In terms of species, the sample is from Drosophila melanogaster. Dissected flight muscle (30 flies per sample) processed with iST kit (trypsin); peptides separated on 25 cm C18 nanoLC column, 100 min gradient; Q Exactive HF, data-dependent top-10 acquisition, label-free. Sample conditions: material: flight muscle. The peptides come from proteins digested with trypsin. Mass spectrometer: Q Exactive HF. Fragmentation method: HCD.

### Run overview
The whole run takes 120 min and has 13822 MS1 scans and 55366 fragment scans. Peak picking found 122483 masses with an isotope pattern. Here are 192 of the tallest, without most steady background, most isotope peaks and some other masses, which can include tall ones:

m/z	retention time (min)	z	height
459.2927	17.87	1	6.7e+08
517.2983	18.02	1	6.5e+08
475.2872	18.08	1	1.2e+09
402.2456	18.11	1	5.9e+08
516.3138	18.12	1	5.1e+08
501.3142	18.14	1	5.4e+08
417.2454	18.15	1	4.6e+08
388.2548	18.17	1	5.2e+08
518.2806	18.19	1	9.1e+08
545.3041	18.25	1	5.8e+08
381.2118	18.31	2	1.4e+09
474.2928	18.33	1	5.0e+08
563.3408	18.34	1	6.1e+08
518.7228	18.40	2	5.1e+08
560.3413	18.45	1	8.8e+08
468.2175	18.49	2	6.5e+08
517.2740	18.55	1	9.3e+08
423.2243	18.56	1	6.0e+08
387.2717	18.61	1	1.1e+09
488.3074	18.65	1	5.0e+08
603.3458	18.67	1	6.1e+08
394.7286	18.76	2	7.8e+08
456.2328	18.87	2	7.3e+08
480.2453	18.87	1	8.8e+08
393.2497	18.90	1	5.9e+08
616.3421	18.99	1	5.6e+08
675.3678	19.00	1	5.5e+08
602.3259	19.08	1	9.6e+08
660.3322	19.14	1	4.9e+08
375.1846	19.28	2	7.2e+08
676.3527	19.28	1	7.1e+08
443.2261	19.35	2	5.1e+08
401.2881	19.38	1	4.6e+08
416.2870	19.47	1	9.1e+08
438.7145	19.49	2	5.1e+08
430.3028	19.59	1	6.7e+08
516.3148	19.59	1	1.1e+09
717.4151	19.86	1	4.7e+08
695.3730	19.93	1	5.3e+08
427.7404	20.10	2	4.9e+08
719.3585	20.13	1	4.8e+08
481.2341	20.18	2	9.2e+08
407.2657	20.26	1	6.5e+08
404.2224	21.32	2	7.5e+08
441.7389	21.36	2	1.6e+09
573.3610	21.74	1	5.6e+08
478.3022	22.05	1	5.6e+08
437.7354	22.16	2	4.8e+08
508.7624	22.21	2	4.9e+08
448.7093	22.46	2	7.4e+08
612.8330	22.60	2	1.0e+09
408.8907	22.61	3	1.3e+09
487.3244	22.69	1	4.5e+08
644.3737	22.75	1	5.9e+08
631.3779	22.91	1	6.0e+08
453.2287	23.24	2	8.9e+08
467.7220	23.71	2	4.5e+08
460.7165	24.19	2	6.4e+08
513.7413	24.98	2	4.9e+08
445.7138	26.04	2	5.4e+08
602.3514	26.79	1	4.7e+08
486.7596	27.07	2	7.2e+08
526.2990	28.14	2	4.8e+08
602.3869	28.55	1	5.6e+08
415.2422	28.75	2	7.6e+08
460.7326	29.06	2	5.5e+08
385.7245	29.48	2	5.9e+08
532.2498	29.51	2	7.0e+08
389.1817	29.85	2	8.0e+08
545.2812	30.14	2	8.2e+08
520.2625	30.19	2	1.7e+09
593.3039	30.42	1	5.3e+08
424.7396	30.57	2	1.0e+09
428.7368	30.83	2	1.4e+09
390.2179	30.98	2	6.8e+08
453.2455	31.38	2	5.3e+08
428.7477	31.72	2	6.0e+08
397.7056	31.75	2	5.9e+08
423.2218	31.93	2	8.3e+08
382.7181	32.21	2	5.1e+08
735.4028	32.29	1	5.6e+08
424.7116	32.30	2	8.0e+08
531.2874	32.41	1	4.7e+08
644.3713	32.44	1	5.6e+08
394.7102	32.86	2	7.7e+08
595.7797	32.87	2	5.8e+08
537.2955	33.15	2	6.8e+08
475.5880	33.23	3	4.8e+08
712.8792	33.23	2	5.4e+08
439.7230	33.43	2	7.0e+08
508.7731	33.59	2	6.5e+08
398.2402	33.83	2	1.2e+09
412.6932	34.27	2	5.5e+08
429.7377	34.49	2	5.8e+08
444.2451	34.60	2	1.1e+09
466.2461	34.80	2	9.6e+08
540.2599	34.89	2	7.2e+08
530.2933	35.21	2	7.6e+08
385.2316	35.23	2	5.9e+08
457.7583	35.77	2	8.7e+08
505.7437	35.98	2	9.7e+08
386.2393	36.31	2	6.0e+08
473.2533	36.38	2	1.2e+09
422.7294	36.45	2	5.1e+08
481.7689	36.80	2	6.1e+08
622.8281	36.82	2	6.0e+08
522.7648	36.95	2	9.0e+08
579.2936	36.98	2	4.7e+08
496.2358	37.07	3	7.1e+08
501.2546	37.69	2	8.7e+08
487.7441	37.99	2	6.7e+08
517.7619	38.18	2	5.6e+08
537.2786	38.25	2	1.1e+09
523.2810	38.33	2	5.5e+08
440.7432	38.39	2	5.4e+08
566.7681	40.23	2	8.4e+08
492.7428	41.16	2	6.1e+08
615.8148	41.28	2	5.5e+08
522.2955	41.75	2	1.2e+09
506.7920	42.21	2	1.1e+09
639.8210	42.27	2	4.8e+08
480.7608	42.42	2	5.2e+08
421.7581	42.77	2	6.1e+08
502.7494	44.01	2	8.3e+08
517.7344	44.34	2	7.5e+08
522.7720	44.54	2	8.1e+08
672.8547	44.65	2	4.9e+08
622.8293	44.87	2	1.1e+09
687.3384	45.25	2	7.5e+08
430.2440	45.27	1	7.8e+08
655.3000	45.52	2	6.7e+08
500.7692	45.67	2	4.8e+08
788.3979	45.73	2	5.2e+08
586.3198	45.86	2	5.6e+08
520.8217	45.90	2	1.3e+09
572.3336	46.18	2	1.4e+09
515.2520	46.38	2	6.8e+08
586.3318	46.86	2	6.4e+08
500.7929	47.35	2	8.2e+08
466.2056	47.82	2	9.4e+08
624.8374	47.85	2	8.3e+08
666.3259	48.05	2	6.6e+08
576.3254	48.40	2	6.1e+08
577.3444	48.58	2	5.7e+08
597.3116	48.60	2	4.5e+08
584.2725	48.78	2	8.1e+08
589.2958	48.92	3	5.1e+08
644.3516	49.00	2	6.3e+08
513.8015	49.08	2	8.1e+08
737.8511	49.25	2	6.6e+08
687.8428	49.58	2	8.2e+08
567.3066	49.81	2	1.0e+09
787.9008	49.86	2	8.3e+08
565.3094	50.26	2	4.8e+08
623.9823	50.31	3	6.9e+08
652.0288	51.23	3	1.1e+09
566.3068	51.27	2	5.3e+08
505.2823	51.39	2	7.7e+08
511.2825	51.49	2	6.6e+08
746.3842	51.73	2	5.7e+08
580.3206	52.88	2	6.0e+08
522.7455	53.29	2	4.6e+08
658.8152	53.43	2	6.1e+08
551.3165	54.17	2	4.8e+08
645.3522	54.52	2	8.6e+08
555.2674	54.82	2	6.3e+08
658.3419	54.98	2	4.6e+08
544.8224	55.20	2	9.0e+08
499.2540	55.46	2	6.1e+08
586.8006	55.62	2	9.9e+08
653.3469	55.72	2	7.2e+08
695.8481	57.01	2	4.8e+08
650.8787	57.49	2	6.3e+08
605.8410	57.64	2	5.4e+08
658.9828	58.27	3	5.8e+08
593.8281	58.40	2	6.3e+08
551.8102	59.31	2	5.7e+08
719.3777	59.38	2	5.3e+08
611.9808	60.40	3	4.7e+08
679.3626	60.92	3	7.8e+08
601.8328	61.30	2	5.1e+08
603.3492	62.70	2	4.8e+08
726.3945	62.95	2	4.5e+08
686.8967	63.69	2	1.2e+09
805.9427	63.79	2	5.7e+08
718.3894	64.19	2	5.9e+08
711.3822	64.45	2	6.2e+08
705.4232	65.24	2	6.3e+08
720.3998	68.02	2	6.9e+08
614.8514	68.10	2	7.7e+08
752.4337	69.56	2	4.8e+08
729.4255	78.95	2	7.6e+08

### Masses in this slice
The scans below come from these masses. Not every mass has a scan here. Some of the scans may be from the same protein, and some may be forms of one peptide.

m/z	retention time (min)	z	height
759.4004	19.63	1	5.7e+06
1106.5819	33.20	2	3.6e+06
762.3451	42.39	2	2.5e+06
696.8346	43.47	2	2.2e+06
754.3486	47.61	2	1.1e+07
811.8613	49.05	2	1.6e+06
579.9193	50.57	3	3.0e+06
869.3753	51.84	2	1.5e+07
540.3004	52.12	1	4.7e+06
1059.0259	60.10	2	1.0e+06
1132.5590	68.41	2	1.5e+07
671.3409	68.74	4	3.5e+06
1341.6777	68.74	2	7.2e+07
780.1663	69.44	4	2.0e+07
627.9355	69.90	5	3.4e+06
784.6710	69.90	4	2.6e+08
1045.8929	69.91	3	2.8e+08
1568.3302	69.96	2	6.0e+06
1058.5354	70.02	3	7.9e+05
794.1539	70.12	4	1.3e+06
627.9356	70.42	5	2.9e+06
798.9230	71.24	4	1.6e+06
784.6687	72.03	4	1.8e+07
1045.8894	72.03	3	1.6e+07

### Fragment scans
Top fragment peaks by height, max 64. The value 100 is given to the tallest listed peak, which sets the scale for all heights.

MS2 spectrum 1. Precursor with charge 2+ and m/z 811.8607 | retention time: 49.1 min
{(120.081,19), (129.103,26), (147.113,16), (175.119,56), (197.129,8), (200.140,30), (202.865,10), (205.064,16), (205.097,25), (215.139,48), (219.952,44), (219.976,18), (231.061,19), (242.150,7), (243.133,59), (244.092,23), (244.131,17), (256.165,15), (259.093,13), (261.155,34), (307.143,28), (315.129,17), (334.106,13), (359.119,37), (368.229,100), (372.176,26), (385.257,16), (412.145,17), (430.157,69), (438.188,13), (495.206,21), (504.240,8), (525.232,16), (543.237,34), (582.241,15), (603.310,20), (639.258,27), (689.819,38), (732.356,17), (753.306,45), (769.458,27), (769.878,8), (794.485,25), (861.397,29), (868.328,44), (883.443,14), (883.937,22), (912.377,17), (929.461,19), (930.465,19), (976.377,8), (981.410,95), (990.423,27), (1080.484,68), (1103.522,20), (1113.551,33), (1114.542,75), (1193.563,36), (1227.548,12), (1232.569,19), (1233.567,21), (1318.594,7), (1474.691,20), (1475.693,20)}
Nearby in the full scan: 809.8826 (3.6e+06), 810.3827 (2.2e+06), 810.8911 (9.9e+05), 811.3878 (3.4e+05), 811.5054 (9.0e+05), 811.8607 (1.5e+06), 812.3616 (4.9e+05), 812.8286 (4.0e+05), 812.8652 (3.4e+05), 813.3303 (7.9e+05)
Candidates, best first:
1. DDAGALVIDNGSGMC[+57.0215]K 0.99
From: Actin, indirect flight muscle (Act88F, P83967)
Marked peaks:
147.113  y1
307.143  y2
438.188  y3
495.206  y4
582.241  y5
639.258  y6
753.306  y7
868.328  y8
981.410  y9
1080.484  y10
1193.563  y11
231.061  b2
359.119  b4
430.157  b5
543.237  b6
129.103  y1-H2O
412.145  b5-H2O
525.232  b6-H2O
242.150  internal-GAL
244.092  internal-DAG
315.129  internal-DAGA

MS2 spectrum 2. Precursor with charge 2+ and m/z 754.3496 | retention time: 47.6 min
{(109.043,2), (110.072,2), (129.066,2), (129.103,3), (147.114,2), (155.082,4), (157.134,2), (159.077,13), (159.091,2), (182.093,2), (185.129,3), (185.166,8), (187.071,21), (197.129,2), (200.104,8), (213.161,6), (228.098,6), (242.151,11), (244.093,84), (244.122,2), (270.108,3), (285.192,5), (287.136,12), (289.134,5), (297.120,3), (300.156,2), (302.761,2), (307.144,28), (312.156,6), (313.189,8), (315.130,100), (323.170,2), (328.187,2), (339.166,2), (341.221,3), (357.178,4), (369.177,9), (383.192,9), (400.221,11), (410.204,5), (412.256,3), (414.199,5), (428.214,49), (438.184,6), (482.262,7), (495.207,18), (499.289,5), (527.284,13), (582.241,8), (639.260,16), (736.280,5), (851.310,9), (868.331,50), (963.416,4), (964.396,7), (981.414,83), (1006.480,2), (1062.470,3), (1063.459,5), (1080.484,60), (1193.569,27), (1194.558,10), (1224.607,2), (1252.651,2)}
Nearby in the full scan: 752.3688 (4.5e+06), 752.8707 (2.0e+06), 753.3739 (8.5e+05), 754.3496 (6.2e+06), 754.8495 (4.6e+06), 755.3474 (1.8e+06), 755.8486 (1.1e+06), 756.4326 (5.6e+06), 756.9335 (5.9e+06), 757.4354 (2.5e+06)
Against scan 1, this peptide measures about 115.02 Da lighter. Shared peaks include that scan's y3, y4, y5, y6, y8, y9, y10 and y11. Shifted by that mass: scan 1's b4 to 244.093 (b3 here), b5 to 315.130 (b4 here), b6 to 428.214 (b5 here).
Candidates, best first:
1. DAGALVIDNGSGMC[+57.0215]K 0.99
From: Actin, indirect flight muscle (Act88F, P83967)
Marked peaks:
147.114  y1
307.144  y2
438.184  y3
495.207  y4
582.241  y5
639.260  y6
868.331  y8
981.414  y9
1080.484  y10
1193.569  y11
187.071  b2
244.093  b3
315.130  b4
428.214  b5
527.284  b6
129.103  y1-H2O
289.134  y2-H2O
736.280  y7-NH3
851.310  y8-NH3
964.396  y9-NH3
1062.470  y10-H2O
1063.459  y10-NH3
297.120  b4-H2O
410.204  b5-H2O
159.077  a2
287.136  a4
400.221  a5
499.289  a6
129.066  internal-AG
157.134  internal-AL-CO
185.129  internal-AL
185.166  internal-LV-CO
200.104  internal-AGA
213.161  internal-LV
242.151  internal-GAL
313.189  internal-AGAL
328.187  internal-VID
341.221  internal-GALV

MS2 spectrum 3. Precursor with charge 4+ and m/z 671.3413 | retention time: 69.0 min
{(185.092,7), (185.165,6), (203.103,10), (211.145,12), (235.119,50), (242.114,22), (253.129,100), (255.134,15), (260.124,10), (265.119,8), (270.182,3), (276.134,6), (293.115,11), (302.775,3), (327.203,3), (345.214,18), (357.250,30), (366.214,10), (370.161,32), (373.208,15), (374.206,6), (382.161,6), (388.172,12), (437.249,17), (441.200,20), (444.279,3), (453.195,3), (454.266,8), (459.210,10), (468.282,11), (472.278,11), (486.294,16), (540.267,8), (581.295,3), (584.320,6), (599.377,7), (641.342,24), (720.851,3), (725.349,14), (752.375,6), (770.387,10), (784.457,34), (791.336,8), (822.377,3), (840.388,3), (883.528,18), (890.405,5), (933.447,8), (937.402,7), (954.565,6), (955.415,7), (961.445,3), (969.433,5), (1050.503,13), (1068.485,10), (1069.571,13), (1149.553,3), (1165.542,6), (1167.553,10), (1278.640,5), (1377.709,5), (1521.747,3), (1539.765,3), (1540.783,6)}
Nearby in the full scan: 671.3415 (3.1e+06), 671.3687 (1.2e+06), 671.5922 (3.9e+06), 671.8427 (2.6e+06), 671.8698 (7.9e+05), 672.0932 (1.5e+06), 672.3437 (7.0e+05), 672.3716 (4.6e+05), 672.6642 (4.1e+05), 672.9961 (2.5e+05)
Candidates, best first:
1. TTGIVLDSGDGVSHTVPIYEGFALPH 0.99
From: Actin, indirect flight muscle (Act88F, P83967)
Marked peaks:
253.129  y2
366.214  y3
437.249  y4
584.320  y5
641.342  y6
770.387  y7
933.447  y8
203.103  b2
260.124  b3
373.208  b4
472.278  b5
720.851  b15^2
1539.765  b16
235.119  y2-H2O
752.375  y7-H2O
185.092  b2-H2O
242.114  b3-H2O
454.266  b5-H2O
1521.747  b16-H2O
345.214  a4
444.279  a5
270.182  internal-GIV
276.134  internal-GFA
374.206  internal-PIY

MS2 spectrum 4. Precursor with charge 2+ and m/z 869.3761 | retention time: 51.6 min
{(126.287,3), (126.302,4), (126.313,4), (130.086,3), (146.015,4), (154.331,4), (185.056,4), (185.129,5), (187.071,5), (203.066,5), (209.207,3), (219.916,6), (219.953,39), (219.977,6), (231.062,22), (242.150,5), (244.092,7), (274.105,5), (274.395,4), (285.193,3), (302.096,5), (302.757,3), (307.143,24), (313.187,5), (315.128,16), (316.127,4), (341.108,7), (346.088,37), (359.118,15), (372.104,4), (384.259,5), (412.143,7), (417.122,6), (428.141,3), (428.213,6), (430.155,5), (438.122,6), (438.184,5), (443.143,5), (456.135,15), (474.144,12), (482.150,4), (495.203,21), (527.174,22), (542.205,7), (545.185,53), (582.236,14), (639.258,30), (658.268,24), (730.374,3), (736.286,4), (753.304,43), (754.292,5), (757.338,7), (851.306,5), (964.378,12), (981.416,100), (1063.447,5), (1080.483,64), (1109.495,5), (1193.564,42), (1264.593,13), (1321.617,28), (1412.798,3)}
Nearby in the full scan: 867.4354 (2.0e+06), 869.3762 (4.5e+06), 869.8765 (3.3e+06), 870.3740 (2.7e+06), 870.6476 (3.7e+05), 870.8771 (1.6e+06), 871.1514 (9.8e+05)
Against scan 1, the neutral mass is about 115.03 Da heavier. Shared peaks include that scan's y3, y4, y5, y6, y7, y9, y10 and y11. Shifted by that mass: scan 1's b4 to 474.144 (b5 here), b5 to 545.185 (b6 here), b6 to 658.268 (b7 here).
Candidates, best first:
1. DDDAGALVIDNGSGMC[+57.0215]K 0.99
From: Actin, indirect flight muscle (Act88F, P83967)
Marked peaks:
307.143  y2
438.184  y3
495.203  y4
582.236  y5
639.258  y6
753.304  y7
981.416  y9
1080.483  y10
1193.564  y11
1264.593  y12
1321.617  y13
231.062  b2
346.088  b3
417.122  b4
474.144  b5
545.185  b6
658.268  b7
757.338  b8
130.086  y1-NH3
736.286  y7-NH3
851.306  y8-NH3
964.378  y9-NH3
1063.447  y10-NH3
456.135  b5-H2O
527.174  b6-H2O
203.066  a2
185.129  internal-AL
187.071  internal-DA
242.150  internal-GAL
244.092  internal-DAG
302.096  internal-DDA
313.187  internal-AGAL
315.128  internal-DAGA
316.127  internal-NGSG
359.118  internal-DDAG

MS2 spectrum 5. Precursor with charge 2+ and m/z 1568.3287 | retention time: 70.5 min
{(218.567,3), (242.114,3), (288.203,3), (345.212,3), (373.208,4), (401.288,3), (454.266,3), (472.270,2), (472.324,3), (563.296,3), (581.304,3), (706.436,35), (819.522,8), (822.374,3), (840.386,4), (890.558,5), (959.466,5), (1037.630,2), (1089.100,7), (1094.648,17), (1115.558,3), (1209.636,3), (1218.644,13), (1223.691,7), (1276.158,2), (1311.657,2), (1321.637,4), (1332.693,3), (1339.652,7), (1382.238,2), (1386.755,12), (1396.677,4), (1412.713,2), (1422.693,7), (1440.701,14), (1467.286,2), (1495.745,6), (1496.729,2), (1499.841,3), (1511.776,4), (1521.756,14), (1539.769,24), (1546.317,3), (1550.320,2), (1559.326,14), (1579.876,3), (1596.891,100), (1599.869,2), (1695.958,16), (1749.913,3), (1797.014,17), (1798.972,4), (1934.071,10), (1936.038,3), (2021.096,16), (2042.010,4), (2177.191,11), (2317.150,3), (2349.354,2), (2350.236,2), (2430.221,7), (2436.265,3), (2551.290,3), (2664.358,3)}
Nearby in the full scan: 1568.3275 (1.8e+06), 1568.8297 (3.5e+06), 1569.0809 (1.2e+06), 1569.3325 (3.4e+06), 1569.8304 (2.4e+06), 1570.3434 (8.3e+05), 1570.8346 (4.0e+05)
Relative to scan 3, this peptide measures about 453.31 Da heavier. The peaks in common include scan 3's b4 and b16. Shifted by that mass: that scan's y2 to 706.436 (y6 here), y3 to 819.522 (y7 here), y4 to 890.558 (y8 here), y5 to 1037.630 (y9 here), y6 to 1094.648 (y10 here).
Candidates, best first:
1. TTGIVLDSGDGVSHTVPIYEGFALPHAILR 0.99
From: Actin, indirect flight muscle (Act88F, P83967)
Marked peaks:
288.203  y2
401.288  y3
472.324  y4
706.436  y6
819.522  y7
890.558  y8
1037.630  y9
1094.648  y10
1223.691  y11
1386.755  y12
1499.841  y13
1596.891  y14
1695.958  y15
1797.014  y16
1934.071  y17
2021.096  y18
2177.191  y20
1089.100  y20^2
2436.265  y23
1218.644  y23^2
2551.290  y24
1276.158  y24^2
1382.238  y26^2
1467.286  y28^2
373.208  b4
959.466  b10
1115.558  b12
1339.652  b14
1440.701  b15
1539.769  b16
1749.913  b18
2042.010  b20
2317.150  b23
2430.221  b24
2664.358  b26
1579.876  y14-NH3
1209.636  y23-H2O^2
242.114  b3-H2O
454.266  b5-H2O
1321.637  b14-H2O
1422.693  b15-H2O
1521.756  b16-H2O
345.212  a4
1311.657  a14
1412.713  a15
1511.776  a16
1559.326  p-H2O^2

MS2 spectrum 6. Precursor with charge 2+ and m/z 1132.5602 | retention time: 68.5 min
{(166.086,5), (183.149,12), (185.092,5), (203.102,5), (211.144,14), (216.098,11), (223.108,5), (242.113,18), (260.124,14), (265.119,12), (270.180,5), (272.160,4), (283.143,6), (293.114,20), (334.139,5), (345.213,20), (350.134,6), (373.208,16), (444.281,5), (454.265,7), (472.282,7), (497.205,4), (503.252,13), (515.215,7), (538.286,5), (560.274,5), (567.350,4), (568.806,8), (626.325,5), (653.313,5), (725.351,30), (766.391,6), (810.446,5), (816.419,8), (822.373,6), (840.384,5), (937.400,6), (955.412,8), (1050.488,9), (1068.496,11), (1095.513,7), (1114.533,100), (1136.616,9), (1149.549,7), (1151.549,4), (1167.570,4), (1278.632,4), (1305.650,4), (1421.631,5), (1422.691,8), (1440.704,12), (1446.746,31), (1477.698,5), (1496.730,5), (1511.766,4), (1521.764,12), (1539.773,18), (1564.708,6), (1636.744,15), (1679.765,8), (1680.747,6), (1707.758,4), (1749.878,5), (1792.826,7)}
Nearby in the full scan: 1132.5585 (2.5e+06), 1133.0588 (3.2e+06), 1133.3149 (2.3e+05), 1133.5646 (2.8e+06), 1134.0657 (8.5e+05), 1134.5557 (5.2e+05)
Relative to scan 3, the neutral mass is about 418.23 Da lighter. Shared peaks include scan 3's b2, b3, b4, b5 and b16. Shifted by that mass: scan 3's y5 to 166.086 (y1 here), y6 to 223.108 (y2 here), y8 to 515.215 (y4 here).
Candidates, best first:
1. TTGIVLDSGDGVSHTVPIYEGF 0.99
From: Actin, indirect flight muscle (Act88F, P83967)
Marked peaks:
166.086  y1
223.108  y2
515.215  y4
725.351  y6
1149.549  y10
1305.650  y12
1477.698  y14
1564.708  y15
1679.765  y16
840.384  y16^2
1792.826  y17
203.102  b2
260.124  b3
373.208  b4
472.282  b5
1440.704  b15
1539.773  b16
1749.878  b18
334.139  y3-H2O
497.205  y4-H2O
185.092  b2-H2O
242.113  b3-H2O
454.265  b5-H2O
567.350  b6-H2O
1422.691  b15-H2O
1521.764  b16-H2O
345.213  a4
444.281  a5
1511.766  a16
270.180  internal-GIV
272.160  internal-TGI
350.134  internal-YEG
503.252  internal-PIYE
560.274  internal-PIYEG

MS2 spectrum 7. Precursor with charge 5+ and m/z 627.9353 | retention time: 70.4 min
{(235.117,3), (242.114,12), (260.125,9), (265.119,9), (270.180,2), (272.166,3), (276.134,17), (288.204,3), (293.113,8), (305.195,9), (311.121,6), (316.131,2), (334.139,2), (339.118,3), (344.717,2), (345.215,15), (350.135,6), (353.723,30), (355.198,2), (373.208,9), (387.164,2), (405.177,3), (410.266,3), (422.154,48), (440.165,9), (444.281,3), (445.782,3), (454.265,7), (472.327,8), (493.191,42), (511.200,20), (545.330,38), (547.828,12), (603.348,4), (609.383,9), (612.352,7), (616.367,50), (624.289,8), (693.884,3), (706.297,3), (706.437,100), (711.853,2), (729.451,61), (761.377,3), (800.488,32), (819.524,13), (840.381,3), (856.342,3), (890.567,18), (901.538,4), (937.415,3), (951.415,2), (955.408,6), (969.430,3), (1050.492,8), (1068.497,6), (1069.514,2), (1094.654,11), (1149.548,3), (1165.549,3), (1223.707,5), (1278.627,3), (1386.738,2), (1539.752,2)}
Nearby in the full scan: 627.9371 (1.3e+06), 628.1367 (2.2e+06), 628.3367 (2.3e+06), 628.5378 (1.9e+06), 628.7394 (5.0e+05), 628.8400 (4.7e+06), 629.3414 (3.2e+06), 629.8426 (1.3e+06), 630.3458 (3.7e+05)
Same neutral mass as scan 5, at another charge and at about the same time. Recurring here: that scan's y2, y4, y6, y7, y8, y10, y11 and y12.
Candidates, best first:
1. TTGIVLDSGDGVSHTVPIYEGFALPHAILR 0.90
From: Actin, indirect flight muscle (Act88F, P83967)
Marked peaks:
288.204  y2
472.327  y4
609.383  y5
305.195  y5^2
706.437  y6
353.723  y6^2
819.524  y7
410.266  y7^2
890.567  y8
445.782  y8^2
1094.654  y10
547.828  y10^2
1223.707  y11
612.352  y11^2
1386.738  y12
693.884  y12^2
260.125  b3
373.208  b4
1539.752  b16
345.215  y6-NH3^2
603.348  y11-H2O^2
242.114  b3-H2O
355.198  b4-H2O
454.265  b5-H2O
711.853  b15-H2O^2
761.377  b16-H2O^2
265.119  internal-YE-CO
270.180  internal-GIV
276.134  internal-GFA
293.113  internal-YE
316.131  internal-EGF-H2O
334.139  internal-EGF
350.135  internal-YEG
405.177  internal-EGFA

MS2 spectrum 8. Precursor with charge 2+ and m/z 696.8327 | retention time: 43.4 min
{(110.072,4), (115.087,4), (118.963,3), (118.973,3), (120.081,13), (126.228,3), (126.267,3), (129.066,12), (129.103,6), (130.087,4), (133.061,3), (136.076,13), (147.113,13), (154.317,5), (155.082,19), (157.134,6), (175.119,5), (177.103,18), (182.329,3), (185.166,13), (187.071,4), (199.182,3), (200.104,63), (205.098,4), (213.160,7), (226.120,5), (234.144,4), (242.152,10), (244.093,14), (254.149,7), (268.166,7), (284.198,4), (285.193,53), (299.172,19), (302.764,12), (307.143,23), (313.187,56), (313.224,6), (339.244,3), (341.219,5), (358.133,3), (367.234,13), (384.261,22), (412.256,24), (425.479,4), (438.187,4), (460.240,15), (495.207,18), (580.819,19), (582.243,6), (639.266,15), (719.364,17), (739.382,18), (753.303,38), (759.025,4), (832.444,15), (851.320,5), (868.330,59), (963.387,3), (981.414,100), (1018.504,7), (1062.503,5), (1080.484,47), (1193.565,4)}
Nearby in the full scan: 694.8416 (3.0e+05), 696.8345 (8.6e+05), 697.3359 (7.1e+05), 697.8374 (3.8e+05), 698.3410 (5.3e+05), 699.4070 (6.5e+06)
Compared with scan 2, the neutral mass is about 115.03 Da lighter. Shared peaks include scan 2's y3, y4, y5, y6, y8, y9, y10 and y11. Moved by the same mass: scan 2's b5 to 313.187 (b4 here), b6 to 412.256 (b5 here).
Candidates, best first:
1. AGALVIDNGSGMC[+57.0215]K 0.99
From: Actin, indirect flight muscle (Act88F, P83967)
Marked peaks:
147.113  y1
307.143  y2
438.187  y3
495.207  y4
582.243  y5
639.266  y6
753.303  y7
868.330  y8
981.414  y9
1080.484  y10
1193.565  y11
129.066  b2
200.104  b3
313.187  b4
412.256  b5
129.103  y1-H2O
130.087  y1-NH3
285.193  a4
384.261  a5
185.166  internal-LV-CO
213.160  internal-LV
242.152  internal-GAL
284.198  internal-ALV
341.219  internal-GALV

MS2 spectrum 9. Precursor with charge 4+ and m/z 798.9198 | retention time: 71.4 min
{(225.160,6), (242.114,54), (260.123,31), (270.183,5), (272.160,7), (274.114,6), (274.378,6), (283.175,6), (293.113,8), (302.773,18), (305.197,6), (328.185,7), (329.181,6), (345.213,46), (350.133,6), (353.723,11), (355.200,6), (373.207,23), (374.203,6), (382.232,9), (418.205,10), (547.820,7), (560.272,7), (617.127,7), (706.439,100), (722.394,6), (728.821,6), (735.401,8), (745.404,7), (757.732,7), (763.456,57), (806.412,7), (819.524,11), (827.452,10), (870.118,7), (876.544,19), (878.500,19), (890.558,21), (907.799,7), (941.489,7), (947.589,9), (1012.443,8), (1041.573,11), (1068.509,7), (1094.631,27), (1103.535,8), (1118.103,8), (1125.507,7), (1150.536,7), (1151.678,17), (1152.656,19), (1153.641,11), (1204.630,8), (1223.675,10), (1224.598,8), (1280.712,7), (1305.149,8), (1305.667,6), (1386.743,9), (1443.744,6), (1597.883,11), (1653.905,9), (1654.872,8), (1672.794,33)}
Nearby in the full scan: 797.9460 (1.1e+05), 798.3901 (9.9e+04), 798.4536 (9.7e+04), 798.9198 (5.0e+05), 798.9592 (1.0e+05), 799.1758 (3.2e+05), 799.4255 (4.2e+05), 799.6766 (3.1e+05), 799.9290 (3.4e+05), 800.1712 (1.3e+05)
Candidates, best first:
1. TTGIVLDSGDGVSHTVPIYEGFALPH[+57.0215]AILR 0.30
From: Actin, indirect flight muscle (Act88F, P83967), if the peptide is right
Marked peaks:
763.456  y6
382.232  y6^2
876.544  y7
947.589  y8
1094.631  y9
547.820  y9^2
1151.678  y10
1280.712  y11
722.394  y12^2
1653.905  y14
827.452  y14^2
745.404  y20^3
870.118  y24^3
260.123  b3
373.207  b4
907.799  b26^3
242.114  b3-H2O
355.200  b4-H2O
345.213  a4
270.183  internal-GIV
272.160  internal-TGI
328.185  internal-VLD
350.133  internal-YEG
560.272  internal-PIYEG

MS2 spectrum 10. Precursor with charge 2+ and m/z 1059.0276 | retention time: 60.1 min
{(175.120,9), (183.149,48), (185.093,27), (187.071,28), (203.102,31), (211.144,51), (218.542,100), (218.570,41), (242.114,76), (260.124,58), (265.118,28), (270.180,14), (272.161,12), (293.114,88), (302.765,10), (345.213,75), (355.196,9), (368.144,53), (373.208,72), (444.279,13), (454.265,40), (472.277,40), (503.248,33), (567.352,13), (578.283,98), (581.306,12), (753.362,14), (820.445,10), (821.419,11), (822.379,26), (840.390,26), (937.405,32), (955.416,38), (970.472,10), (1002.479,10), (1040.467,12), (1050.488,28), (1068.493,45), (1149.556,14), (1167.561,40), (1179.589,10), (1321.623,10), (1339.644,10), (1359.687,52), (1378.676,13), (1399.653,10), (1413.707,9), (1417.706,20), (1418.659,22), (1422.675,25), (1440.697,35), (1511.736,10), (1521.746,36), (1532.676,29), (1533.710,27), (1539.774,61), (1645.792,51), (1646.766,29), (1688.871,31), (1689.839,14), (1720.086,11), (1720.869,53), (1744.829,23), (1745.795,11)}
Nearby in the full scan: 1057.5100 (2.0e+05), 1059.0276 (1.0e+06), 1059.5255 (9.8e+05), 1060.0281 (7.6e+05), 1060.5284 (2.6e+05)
Relative to scan 6, this peptide measures about 147.07 Da lighter. Recurring here: that scan's b2, b3, b4, b5, b15 and b16. Shifted by that mass: that scan's y4 to 368.144 (y3 here), y6 to 578.283 (y5 here), y10 to 1002.479 (y9 here), y16 to 1532.676 (y15 here), y17 to 1645.792 (y16 here).
Candidates, best first:
1. TTGIVLDSGDGVSHTVPIYEG 0.99
From: Actin, indirect flight muscle (Act88F, P83967) (or a close relative)
Marked peaks:
368.144  y3
578.283  y5
1002.479  y9
1532.676  y15
1645.792  y16
1744.829  y17
203.102  b2
260.124  b3
373.208  b4
472.277  b5
1339.644  b14
1440.697  b15
1539.774  b16
187.071  y2-H2O
1399.653  y14-H2O
185.093  b2-H2O
242.114  b3-H2O
355.196  b4-H2O
454.265  b5-H2O
567.352  b6-H2O
1321.623  b14-H2O
1422.675  b15-H2O
1521.746  b16-H2O
345.213  a4
444.279  a5
183.149  internal-PI-CO
211.144  internal-PI
265.118  internal-YE-CO
270.180  internal-GIV
272.161  internal-TGI
293.114  internal-YE
503.248  internal-PIYE

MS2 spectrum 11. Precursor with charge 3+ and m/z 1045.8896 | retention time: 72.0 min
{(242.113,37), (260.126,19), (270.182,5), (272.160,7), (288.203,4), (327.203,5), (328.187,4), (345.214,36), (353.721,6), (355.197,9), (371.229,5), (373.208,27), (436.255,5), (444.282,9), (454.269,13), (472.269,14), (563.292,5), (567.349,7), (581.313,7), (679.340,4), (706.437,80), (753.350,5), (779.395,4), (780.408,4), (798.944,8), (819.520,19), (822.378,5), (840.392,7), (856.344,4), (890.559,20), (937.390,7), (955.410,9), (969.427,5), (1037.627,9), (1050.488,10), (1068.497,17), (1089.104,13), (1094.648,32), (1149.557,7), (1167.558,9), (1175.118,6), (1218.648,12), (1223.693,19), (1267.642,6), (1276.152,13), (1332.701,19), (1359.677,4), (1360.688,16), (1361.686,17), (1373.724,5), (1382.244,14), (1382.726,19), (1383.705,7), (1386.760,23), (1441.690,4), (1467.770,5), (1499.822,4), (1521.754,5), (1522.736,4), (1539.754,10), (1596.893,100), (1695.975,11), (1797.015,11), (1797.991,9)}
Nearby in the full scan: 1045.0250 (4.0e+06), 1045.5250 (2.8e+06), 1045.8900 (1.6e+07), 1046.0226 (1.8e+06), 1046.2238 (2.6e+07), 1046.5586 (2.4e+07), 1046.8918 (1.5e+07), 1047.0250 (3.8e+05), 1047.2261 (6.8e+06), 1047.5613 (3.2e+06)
Same neutral mass as scan 5, in a different charge state. Recurring here: that scan's y13, y14, y15, y16, y20^2, y23^2, y24^2 and y26^2.
Candidates, best first:
1. TTGIVLDSGDGVSHTVPIYEGFALPHAILR 0.99
From: Actin, indirect flight muscle (Act88F, P83967)
Marked peaks:
288.203  y2
706.437  y6
353.721  y6^2
819.520  y7
890.559  y8
1037.627  y9
1094.648  y10
1223.693  y11
1386.760  y12
1499.822  y13
1596.893  y14
798.944  y14^2
1695.975  y15
1797.015  y16
1089.104  y20^2
1175.118  y22^2
1218.648  y23^2
1276.152  y24^2
1332.701  y25^2
1382.244  y26^2
260.126  b3
373.208  b4
472.269  b5
1539.754  b16
345.214  y6-NH3^2
1267.642  y24-NH3^2
1373.724  y26-NH3^2
242.113  b3-H2O
355.197  b4-H2O
454.269  b5-H2O
567.349  b6-H2O
1521.754  b16-H2O
444.282  a5
270.182  internal-GIV
272.160  internal-TGI
328.187  internal-VLD
371.229  internal-TGIV

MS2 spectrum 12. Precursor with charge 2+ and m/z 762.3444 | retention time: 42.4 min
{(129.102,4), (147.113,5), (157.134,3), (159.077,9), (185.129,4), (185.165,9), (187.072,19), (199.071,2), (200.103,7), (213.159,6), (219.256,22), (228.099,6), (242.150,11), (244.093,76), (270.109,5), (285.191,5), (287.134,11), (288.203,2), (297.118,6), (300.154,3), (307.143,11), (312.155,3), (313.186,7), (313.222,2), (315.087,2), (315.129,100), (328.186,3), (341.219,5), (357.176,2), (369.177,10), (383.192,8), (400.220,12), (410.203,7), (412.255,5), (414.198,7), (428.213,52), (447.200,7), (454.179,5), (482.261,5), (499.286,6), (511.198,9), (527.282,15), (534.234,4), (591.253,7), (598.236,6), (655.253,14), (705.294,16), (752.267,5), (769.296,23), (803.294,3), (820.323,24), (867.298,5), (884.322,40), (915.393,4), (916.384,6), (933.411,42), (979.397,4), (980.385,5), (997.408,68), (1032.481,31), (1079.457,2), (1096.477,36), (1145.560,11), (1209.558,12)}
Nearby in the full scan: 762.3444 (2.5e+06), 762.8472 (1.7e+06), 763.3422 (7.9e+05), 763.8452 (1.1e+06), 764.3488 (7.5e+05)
Relative to scan 2, this peptide measures about 15.99 Da heavier. Shared peaks include that scan's b2, b3, b4, b5, b6, y1 and y2. Shifted by that mass: scan 2's y3 to 454.179, y4 to 511.198, y5 to 598.236, y6 to 655.253, y8 to 884.322.
Candidates, best first:
1. DAGALVIDNGSGM[+15.9949]C[+57.0215]K 0.99
From: Actin, indirect flight muscle (Act88F, P83967)
Marked peaks:
147.113  y1
307.143  y2
454.179  y3
511.198  y4
598.236  y5
655.253  y6
769.296  y7
884.322  y8
997.408  y9
1096.477  y10
1209.558  y11
187.072  b2
244.093  b3
315.129  b4
428.213  b5
527.282  b6
129.102  y1-H2O
447.200  y4-CH4SO
534.234  y5-CH4SO
591.253  y6-CH4SO
705.294  y7-CH4SO
752.267  y7-NH3
820.323  y8-CH4SO
867.298  y8-NH3
933.411  y9-CH4SO
979.397  y9-H2O
980.385  y9-NH3
1032.481  y10-CH4SO
1079.457  y10-NH3
1145.560  y11-CH4SO
297.118  b4-H2O
410.203  b5-H2O
159.077  a2
287.134  a4
400.220  a5
499.286  a6
157.134  internal-AL-CO
185.129  internal-AL
185.165  internal-LV-CO
200.103  internal-AGA
213.159  internal-LV
242.150  internal-GAL
313.186  internal-AGAL
328.186  internal-VID
341.219  internal-GALV

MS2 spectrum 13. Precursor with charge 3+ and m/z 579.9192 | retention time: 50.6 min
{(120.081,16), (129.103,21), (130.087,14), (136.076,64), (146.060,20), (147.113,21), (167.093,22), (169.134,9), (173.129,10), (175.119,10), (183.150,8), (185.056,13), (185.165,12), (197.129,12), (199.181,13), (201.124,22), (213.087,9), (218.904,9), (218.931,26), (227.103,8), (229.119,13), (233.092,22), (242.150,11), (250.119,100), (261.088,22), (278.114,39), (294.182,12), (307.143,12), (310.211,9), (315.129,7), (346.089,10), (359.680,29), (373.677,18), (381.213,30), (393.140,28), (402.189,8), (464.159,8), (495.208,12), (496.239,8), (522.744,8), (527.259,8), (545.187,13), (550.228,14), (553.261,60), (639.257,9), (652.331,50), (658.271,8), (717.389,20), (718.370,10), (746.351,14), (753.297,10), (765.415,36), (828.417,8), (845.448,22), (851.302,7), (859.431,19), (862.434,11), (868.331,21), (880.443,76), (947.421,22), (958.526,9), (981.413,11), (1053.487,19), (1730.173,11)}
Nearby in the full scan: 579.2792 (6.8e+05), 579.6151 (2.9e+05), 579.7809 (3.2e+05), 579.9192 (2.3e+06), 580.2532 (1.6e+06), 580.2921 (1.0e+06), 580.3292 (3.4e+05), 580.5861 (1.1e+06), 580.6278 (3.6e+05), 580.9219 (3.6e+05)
The same neutral mass as scan 4, at another charge. The peaks in common include scan 4's b3, b6, b7, y2, y4, y6, y7 and y9.
Candidates, best first:
1. DDDAGALVIDNGSGMC[+57.0215]K 0.90
From: Actin, indirect flight muscle (Act88F, P83967)
Marked peaks:
147.113  y1
307.143  y2
495.208  y4
639.257  y6
753.297  y7
868.331  y8
981.413  y9
346.089  b3
545.187  b6
658.271  b7
129.103  y1-H2O
130.087  y1-NH3
851.302  y8-NH3

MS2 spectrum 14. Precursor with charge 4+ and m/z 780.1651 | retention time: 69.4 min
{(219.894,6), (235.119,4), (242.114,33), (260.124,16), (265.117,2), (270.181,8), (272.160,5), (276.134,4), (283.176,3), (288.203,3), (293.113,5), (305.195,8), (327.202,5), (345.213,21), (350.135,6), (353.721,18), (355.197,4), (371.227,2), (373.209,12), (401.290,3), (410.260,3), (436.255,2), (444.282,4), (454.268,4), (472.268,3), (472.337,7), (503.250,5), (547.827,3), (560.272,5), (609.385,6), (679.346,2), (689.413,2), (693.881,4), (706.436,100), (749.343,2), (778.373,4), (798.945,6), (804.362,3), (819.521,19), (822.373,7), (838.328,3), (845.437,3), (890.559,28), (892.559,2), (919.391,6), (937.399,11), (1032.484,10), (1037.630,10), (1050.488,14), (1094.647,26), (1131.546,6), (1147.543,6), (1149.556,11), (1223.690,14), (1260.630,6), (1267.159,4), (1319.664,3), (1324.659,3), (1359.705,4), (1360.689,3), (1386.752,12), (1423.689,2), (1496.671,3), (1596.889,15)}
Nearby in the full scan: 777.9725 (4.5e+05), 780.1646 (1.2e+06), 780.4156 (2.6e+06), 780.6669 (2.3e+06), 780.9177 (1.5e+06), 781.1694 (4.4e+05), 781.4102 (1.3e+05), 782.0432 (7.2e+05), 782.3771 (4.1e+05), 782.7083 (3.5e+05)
Candidates, best first:
1. TTGIVLD[-18.0106]SGDGVSHTVPIYEGFALPHAILR 0.30
2. TTGIVLDSGD[-18.0106]GVSHTVPIYEGFALPHAILR 0.30
3. TTGIVLDS[-18.0106]GDGVSHTVPIYEGFALPHAILR 0.10
4. TTGIVLDSGDGVS[-18.0106]HTVPIYEGFALPHAILR 0.10
From: Actin, indirect flight muscle (Act88F, P83967), if the peptide is right
Marked peaks for the first candidate:
288.203  y2
401.290  y3
609.385  y5
305.195  y5^2
706.436  y6
353.721  y6^2
819.521  y7
410.260  y7^2
890.559  y8
1037.630  y9
1094.647  y10
547.827  y10^2
1223.690  y11
1386.752  y12
693.881  y12^2
1596.889  y14
798.945  y14^2
260.124  b3
373.209  b4
689.413  y6-NH3
242.114  b3-H2O
355.197  b4-H2O
454.268  b5-H2O
345.213  a4
235.119  internal-PH
265.117  internal-YE-CO
270.181  internal-GIV
272.160  internal-TGI
276.134  internal-GFA
293.113  internal-YE
350.135  internal-YEG
371.227  internal-TGIV
503.250  internal-PIYE
560.272  internal-PIYEG

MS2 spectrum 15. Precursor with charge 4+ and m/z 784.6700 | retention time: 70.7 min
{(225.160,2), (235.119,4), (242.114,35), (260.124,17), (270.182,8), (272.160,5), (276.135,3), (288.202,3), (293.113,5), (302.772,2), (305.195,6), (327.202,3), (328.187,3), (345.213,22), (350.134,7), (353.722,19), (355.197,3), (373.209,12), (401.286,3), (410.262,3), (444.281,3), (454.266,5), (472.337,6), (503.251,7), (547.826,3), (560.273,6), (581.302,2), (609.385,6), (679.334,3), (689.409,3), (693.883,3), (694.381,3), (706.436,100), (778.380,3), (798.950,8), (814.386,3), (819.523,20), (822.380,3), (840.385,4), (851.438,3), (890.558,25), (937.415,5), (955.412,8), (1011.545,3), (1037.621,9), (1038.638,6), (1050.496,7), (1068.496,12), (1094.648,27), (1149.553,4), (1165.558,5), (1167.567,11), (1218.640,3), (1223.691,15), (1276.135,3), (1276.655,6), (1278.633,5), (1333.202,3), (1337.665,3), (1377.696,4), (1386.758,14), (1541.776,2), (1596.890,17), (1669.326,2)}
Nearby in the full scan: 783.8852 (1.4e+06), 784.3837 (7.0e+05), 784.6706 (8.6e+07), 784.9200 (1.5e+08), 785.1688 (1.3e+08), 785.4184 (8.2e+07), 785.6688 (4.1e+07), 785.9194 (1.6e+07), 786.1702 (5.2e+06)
The same neutral mass as scan 11, at another charge. Shared peaks include that scan's y8, y9, y10, y11, y12, y14, y14^2 and y23^2.
Candidates, best first:
1. TTGIVLDSGDGVSHTVPIYEGFALPHAILR 0.99
From: Actin, indirect flight muscle (Act88F, P83967)
Marked peaks:
288.202  y2
401.286  y3
609.385  y5
305.195  y5^2
706.436  y6
353.722  y6^2
819.523  y7
410.262  y7^2
890.558  y8
1037.621  y9
1094.648  y10
547.826  y10^2
1223.691  y11
1386.758  y12
693.883  y12^2
1596.890  y14
798.950  y14^2
1218.640  y23^2
260.124  b3
373.209  b4
689.409  y6-NH3
345.213  y6-NH3^2
242.114  b3-H2O
355.197  b4-H2O
454.266  b5-H2O
235.119  internal-PH
270.182  internal-GIV
272.160  internal-TGI
276.135  internal-GFA
293.113  internal-YE
328.187  internal-VLD
350.134  internal-YEG
503.251  internal-PIYE
560.273  internal-PIYEG
694.381  y12^2+i

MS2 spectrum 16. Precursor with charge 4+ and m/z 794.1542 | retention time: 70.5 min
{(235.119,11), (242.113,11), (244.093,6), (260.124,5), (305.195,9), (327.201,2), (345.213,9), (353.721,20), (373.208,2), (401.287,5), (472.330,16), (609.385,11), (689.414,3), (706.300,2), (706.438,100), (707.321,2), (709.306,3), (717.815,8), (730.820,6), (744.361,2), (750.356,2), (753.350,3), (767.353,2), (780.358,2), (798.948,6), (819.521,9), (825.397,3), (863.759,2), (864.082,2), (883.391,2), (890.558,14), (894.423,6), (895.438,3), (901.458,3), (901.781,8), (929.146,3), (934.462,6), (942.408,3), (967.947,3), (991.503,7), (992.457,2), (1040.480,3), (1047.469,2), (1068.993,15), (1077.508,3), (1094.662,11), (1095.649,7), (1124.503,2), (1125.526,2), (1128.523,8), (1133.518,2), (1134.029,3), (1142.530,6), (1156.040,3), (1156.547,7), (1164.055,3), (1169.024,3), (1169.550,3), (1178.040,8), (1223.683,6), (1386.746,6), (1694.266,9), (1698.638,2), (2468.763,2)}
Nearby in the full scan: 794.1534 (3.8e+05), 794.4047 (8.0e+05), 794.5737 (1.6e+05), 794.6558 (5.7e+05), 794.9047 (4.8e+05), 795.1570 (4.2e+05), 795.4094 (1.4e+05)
Against scan 15, the neutral mass is about 37.94 Da heavier. Recurring here: scan 15's y6, y6^2, y7, y8, y10, y11, y12 and y14^2.
Candidates, best first:
1. TTGIVLDSGDGVSHTVPIYEGFALPHAILR with a calcium ion in place of two protons (+37.947 Da); the site is not settled 0.90
From: Actin, indirect flight muscle (Act88F, P83967)
Marked peaks:
401.287  y3
472.330  y4
609.385  y5
305.195  y5^2
706.438  y6
353.721  y6^2
819.521  y7
890.558  y8
1094.662  y10
1223.683  y11
1386.746  y12
798.948  y14^2
863.759  y24^3
901.458  y25^3
934.462  y26^3
260.124  b3
373.208  b4
894.423  b18^2
1040.480  b20^2
1068.993  b21^2
1142.530  b22^2
1178.040  b23^2
689.414  y6-NH3
345.213  y6-NH3^2
242.113  b3-H2O
730.820  b15-H2O^2
780.358  b16-H2O^2
1133.518  b22-H2O^2
1169.024  b23-H2O^2
235.119  internal-PH
1134.029  b22-H2O^2+i

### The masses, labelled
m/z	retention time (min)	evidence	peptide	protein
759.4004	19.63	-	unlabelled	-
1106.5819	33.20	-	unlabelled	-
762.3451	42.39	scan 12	DAGALVIDNGSGM[+15.9949]C[+57.0215]K	Act88F
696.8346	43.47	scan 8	AGALVIDNGSGMC[+57.0215]K	Act88F
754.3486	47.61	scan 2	DAGALVIDNGSGMC[+57.0215]K	Act88F
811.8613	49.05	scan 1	DDAGALVIDNGSGMC[+57.0215]K	Act88F
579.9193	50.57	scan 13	DDDAGALVIDNGSGMC[+57.0215]K	Act88F
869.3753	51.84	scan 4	DDDAGALVIDNGSGMC[+57.0215]K	Act88F
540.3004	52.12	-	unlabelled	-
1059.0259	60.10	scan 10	TTGIVLDSGDGVSHTVPIYEG	Act88F (or a close relative)
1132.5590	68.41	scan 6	TTGIVLDSGDGVSHTVPIYEGF	Act88F
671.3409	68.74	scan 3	TTGIVLDSGDGVSHTVPIYEGFALPH	Act88F
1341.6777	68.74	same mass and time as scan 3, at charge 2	TTGIVLDSGDGVSHTVPIYEGFALPH	Act88F
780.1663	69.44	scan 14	TTGIVLD[-18.0106]SGDGVSHTVPIYEGFALPHAILR (only a guess)	Act88F, if the peptide is right
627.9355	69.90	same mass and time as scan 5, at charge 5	TTGIVLDSGDGVSHTVPIYEGFALPHAILR	Act88F
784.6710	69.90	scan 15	TTGIVLDSGDGVSHTVPIYEGFALPHAILR	Act88F
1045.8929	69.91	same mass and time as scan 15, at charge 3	TTGIVLDSGDGVSHTVPIYEGFALPHAILR	Act88F
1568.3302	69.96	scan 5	TTGIVLDSGDGVSHTVPIYEGFALPHAILR	Act88F
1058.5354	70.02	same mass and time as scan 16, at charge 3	TTGIVLDSGDGVSHTVPIYEGFALPHAILR with a calcium ion in place of two protons (+37.947 Da) (unlocalised)	Act88F
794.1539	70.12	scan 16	TTGIVLDSGDGVSHTVPIYEGFALPHAILR + a calcium ion in place of two protons (+37.947 Da) (site open)	Act88F
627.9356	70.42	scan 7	TTGIVLDSGDGVSHTVPIYEGFALPHAILR	Act88F
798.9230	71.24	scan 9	TTGIVLDSGDGVSHTVPIYEGFALPH[+57.0215]AILR (only a guess)	Act88F, if the peptide is right
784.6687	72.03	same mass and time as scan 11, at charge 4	TTGIVLDSGDGVSHTVPIYEGFALPHAILR	Act88F
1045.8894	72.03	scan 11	TTGIVLDSGDGVSHTVPIYEGFALPHAILR	Act88F

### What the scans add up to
- Scans 1, 2, 3, 4, 5, 6, 7, 8, 10, 11, 12, 13, 15 and 16: 8 peptides of Actin, indirect flight muscle (Act88F, P83967). These scans cover residues 3-19 and 149-178 of its 376 residues. 1 of the peptides could also come from a close relative. Scans 9 and 14 may belong here too.